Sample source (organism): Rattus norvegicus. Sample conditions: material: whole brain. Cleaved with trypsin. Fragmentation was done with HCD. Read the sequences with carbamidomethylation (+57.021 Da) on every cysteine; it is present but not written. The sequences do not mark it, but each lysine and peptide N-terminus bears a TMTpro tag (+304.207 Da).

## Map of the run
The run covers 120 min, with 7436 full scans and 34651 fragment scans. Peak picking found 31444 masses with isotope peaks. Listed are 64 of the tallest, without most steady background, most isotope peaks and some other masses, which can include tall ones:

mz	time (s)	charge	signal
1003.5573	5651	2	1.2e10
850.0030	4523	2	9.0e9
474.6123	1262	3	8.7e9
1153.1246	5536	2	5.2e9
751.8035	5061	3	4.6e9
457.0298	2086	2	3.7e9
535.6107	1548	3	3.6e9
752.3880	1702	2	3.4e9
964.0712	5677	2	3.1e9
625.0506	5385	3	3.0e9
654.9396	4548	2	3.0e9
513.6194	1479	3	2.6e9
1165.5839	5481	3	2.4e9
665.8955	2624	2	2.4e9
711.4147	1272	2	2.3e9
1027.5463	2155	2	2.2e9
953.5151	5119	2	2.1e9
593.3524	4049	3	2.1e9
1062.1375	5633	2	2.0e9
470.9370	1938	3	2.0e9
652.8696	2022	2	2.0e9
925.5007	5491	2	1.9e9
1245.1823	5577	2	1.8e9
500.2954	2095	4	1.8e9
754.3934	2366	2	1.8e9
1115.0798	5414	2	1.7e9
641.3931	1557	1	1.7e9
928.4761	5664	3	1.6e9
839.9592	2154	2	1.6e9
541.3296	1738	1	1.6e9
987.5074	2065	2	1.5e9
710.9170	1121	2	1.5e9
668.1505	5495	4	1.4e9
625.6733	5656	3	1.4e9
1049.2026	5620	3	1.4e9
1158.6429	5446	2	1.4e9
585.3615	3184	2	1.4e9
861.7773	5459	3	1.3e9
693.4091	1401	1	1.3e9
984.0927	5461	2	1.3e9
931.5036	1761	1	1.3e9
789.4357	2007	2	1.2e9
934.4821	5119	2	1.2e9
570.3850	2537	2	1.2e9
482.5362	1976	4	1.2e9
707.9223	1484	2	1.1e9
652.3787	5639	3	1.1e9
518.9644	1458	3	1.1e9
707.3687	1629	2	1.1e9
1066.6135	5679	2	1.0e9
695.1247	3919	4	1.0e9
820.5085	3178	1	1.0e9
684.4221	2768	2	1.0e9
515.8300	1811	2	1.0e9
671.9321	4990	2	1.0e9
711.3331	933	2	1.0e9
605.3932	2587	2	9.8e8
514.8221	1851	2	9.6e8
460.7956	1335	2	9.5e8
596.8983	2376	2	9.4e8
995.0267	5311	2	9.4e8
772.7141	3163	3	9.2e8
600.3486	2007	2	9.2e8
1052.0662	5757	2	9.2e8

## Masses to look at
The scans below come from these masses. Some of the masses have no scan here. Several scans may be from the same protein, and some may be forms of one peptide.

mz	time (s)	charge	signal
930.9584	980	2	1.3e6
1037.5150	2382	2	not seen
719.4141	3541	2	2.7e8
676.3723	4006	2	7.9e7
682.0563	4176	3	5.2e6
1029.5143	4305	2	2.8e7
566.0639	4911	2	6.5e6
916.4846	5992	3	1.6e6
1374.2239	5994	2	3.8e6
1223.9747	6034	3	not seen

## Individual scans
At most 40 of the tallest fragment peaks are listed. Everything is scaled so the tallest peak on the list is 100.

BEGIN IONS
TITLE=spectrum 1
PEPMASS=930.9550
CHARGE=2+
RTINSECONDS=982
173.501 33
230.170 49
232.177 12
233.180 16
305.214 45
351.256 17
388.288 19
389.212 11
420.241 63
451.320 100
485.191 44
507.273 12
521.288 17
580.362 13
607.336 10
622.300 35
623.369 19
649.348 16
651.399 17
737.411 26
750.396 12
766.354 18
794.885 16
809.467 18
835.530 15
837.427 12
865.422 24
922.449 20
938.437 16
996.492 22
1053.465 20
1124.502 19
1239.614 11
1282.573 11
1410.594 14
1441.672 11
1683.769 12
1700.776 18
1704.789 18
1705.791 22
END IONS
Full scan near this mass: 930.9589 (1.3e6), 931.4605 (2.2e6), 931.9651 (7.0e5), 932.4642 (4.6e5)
Peak assignments:
cleaved tag: 305.214
b1: 420.241
y1: 451.320
b2: 507.273
b3: 622.300
y3: 623.369
y4: 737.411
b5: 766.354
a6: 837.427
b6: 865.422
b7: 922.449
y7: 996.492
b9: 1124.502
y10: 1239.614
b12: 1410.594
y12: 1441.672
Assignment: DSDSGVGSDNGDK (0.99)
Protein: Leucine rich repeats and calponin homology domain containing 1 (Lrch1, F7FCE7)
Probably co-isolated: DSGASTDDSAAEK/2 at m/z 931.47, with y2 580.362, y3 651.399, y5 809.467, b7 938.437, b8 1053.465, b11 1282.573

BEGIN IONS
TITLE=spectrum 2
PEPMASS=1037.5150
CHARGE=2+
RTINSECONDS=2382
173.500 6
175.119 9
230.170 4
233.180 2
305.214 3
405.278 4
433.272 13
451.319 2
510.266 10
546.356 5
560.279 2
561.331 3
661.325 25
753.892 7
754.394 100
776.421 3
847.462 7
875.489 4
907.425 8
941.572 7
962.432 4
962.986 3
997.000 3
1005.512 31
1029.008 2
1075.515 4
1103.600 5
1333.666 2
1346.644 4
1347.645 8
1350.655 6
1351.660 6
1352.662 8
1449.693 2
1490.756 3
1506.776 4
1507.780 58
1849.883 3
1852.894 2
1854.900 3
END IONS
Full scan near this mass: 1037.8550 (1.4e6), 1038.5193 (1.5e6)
Peak assignments:
y1: 175.119
cleaved tag: 305.214
a1: 405.278
b1: 433.272
y4: 510.266
b2: 561.331
b4: 776.421
b5: 875.489
y8-CH4SO: 907.425
precursor-CH4SO++: 1005.512
precursor-NH3++: 1029.008
b7: 1103.600
y13-CH4SO: 1449.693
Assignment: QQSQVLDAM[+15.9949]QDSFTR (0.90)
Protein: Clusterin (Clu, P05371)

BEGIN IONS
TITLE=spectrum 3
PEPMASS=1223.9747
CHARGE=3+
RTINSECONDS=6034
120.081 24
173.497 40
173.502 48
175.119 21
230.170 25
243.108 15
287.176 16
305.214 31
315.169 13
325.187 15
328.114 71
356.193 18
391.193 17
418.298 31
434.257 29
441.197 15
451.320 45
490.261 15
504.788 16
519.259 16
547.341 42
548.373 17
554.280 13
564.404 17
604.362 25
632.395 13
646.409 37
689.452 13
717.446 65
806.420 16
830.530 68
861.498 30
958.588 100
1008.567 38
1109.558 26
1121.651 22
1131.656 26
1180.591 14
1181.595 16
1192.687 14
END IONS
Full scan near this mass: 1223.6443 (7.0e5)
Peak assignments:
immonium F: 120.081
y1: 175.119
cleaved tag: 305.214
internal PDD: 328.114
internal INQ: 356.193
y3: 391.193
b1: 418.298
internal PDDL: 441.197
y4: 490.261
b2: 547.341
internal PDDLI: 554.280
b3: 604.362
a4: 689.452
b4: 717.446
b5: 830.530
b6: 958.588
y9: 1109.558
y10: 1180.591
y10 isotope: 1181.595
Assignment: LEGLIQPDDLINQLTFIM[+15.9949]DANQTYLVSER (0.90)
Protein: FAS-associated factor 2 (Faf2, Q5BK32)

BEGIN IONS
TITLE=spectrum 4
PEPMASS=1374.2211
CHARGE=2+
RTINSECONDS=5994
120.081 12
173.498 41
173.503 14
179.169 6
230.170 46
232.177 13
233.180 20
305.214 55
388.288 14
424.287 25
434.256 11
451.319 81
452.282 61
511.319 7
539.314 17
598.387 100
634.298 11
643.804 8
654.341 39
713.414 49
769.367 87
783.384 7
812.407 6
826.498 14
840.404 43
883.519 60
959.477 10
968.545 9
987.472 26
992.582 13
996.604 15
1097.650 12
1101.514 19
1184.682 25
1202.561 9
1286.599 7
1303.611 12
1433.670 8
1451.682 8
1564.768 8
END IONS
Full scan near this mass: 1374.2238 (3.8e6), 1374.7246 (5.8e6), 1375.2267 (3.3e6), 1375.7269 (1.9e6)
Peak assignments:
immonium F: 120.081
cleaved tag: 305.214
a1: 424.287
y1: 451.319
b1: 452.282
a2: 511.319
b2: 539.314
y2: 598.387
b3: 654.341
y3: 713.414
b4: 769.367
a5: 812.407
y4: 826.498
b5: 840.404
y5: 883.519
a6: 959.477
b6: 987.472
y6: 996.604
y7: 1097.650
b7: 1101.514
y8: 1184.682
b8: 1202.561
b9: 1303.611
Assignment: FSDDAFNTTFISTIGIDFK (0.99)
Protein: small monomeric GTPase (Rab10, M0R717)

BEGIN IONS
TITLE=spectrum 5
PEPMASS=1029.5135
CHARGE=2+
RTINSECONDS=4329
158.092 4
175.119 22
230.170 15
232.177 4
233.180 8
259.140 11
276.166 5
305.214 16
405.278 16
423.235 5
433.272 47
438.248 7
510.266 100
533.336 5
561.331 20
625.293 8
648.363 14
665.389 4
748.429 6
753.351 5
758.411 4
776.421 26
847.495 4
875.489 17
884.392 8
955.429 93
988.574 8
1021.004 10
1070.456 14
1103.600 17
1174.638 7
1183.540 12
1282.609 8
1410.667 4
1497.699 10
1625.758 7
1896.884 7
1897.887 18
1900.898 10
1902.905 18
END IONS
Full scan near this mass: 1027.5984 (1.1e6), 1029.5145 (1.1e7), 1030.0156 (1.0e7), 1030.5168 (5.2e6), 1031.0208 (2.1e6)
Relative to scan 2, the neutral mass is about 16.00 Da lighter. Shared peaks include scan 2's b1, b2, b4, b5, b7, y1 and y4.
Peak assignments:
y1-NH3: 158.092
y1: 175.119
y2-NH3: 259.140
y2: 276.166
cleaved tag: 305.214
a1: 405.278
y3: 423.235
b1: 433.272
y4: 510.266
a2: 533.336
b2: 561.331
y5: 625.293
b3: 648.363
a4: 748.429
y6: 753.351
b4-H2O: 758.411
b4: 776.421
a5: 847.495
b5: 875.489
y7: 884.392
y8: 955.429
b6: 988.574
precursor-NH3++: 1021.004
y9: 1070.456
b7: 1103.600
b8: 1174.638
y10: 1183.540
y11: 1282.609
y12: 1410.667
y13: 1497.699
y14: 1625.758
Assignment: QQSQVLDAMQDSFTR (0.99)
Protein: Clusterin (Clu, P05371)

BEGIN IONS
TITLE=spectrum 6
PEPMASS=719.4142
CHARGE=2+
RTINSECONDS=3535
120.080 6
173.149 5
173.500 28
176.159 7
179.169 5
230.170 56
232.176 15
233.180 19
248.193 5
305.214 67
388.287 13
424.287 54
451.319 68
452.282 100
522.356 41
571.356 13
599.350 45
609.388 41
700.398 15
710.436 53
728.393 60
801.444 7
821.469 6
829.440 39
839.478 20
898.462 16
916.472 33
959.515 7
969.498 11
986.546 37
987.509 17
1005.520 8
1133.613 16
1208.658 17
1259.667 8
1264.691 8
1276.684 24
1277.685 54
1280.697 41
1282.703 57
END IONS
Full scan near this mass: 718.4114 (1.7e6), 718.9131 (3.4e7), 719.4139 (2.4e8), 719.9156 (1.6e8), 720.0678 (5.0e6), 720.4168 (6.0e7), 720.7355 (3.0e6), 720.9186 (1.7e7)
Peak assignments:
immonium F: 120.080
cleaved tag: 305.214
a1: 424.287
y1: 451.319
b1: 452.282
y2: 522.356
a2: 571.356
b2: 599.350
y3: 609.388
a3: 700.398
y4: 710.436
b3: 728.393
a4: 801.444
y5-H2O: 821.469
b4: 829.440
y5: 839.478
b5-H2O: 898.462
b5: 916.472
a6: 959.515
b6-H2O: 969.498
y6: 986.546
b6: 987.509
Assignment: FFETSAK (0.99)
Protein: small monomeric GTPase (Rab10, M0R717) (or a close relative)

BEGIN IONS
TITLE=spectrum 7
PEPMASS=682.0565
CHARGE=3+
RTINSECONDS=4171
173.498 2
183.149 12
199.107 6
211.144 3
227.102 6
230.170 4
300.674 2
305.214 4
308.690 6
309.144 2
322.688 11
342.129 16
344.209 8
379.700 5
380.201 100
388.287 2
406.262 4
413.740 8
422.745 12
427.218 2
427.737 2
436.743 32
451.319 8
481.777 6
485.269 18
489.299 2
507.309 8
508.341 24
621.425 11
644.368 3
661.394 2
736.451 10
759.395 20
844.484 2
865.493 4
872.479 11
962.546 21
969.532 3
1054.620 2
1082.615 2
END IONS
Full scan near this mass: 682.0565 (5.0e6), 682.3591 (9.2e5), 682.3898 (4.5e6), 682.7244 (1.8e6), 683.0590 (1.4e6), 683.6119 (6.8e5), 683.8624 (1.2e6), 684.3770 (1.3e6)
Peak assignments:
internal LP-CO: 183.149
internal PE-CO: 199.107
internal LP: 211.144
internal PE: 227.102
cleaved tag: 305.214
b3++: 322.688
internal PED: 342.129
b4++: 380.201
b1: 406.262
b5-H2O++: 427.737
b5++: 436.743
y1: 451.319
y6++: 481.777
b6++: 485.269
b2-H2O: 489.299
b2: 507.309
y2: 508.341
y3: 621.425
b3: 644.368
y4: 736.451
b4: 759.395
a5: 844.484
y5: 865.493
b5: 872.479
y6: 962.546
b6: 969.532
a7: 1054.620
b7: 1082.615
Assignment: TTHDLPIPEDLGK (0.99)
Protein: Cytotoxic T lymphocyte-associated protein 2 alpha (Ctla2a, D3ZHI6)

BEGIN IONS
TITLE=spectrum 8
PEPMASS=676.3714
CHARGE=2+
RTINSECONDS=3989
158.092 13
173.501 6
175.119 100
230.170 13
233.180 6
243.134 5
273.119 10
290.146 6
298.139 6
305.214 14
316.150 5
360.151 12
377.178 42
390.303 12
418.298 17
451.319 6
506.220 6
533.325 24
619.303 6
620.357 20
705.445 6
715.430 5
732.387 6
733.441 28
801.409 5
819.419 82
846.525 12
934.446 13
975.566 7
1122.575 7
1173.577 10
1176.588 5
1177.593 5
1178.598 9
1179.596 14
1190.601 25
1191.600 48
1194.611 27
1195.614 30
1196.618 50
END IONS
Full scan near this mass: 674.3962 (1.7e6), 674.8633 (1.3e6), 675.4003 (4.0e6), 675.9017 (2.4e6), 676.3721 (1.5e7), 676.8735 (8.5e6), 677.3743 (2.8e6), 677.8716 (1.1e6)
Peak assignments:
y1-NH3: 158.092
y1: 175.119
internal LE: 243.134
y2-NH3: 273.119
y2: 290.146
internal DSL-H2O: 298.139
cleaved tag: 305.214
internal DSL: 316.150
y3-NH3: 360.151
y3: 377.178
a1: 390.303
b1: 418.298
y4: 506.220
b2: 533.325
y5: 619.303
b3: 620.357
a4: 705.445
b4-H2O: 715.430
y6: 732.387
b4: 733.441
y7-H2O: 801.409
y7: 819.419
b5: 846.525
y8: 934.446
b6: 975.566
Assignment: IDSLLESDR (0.99)
Protein: Clusterin (Clu, P05371)

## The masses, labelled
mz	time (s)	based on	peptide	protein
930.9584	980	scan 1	DSDSGVGSDNGDK	Lrch1
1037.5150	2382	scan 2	QQSQVLDAM[+15.9949]QDSFTR	Clu
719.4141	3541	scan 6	FFETSAK	Rab10 (or a close relative)
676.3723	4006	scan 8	IDSLLESDR	Clu
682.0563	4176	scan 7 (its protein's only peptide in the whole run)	TTHDLPIPEDLGK	Ctla2a (rests on one peptide)
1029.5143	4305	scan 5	QQSQVLDAMQDSFTR	Clu
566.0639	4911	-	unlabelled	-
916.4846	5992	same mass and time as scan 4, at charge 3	FSDDAFNTTFISTIGIDFK	Rab10
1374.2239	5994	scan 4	FSDDAFNTTFISTIGIDFK	Rab10
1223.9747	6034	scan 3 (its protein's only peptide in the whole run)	LEGLIQPDDLINQLTFIM[+15.9949]DANQTYLVSER	Faf2 (rests on one peptide)

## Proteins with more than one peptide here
- Scans 2, 5 and 8: 2 peptides of Clusterin (Clu, P05371). These scans cover residues 158-181 of its 447 residues.
- Scans 4 and 6: 2 peptides of small monomeric GTPase (Rab10, M0R717). These scans cover residues 29-47 and 148-154 of its 200 residues. 1 of the peptides could also come from a close relative.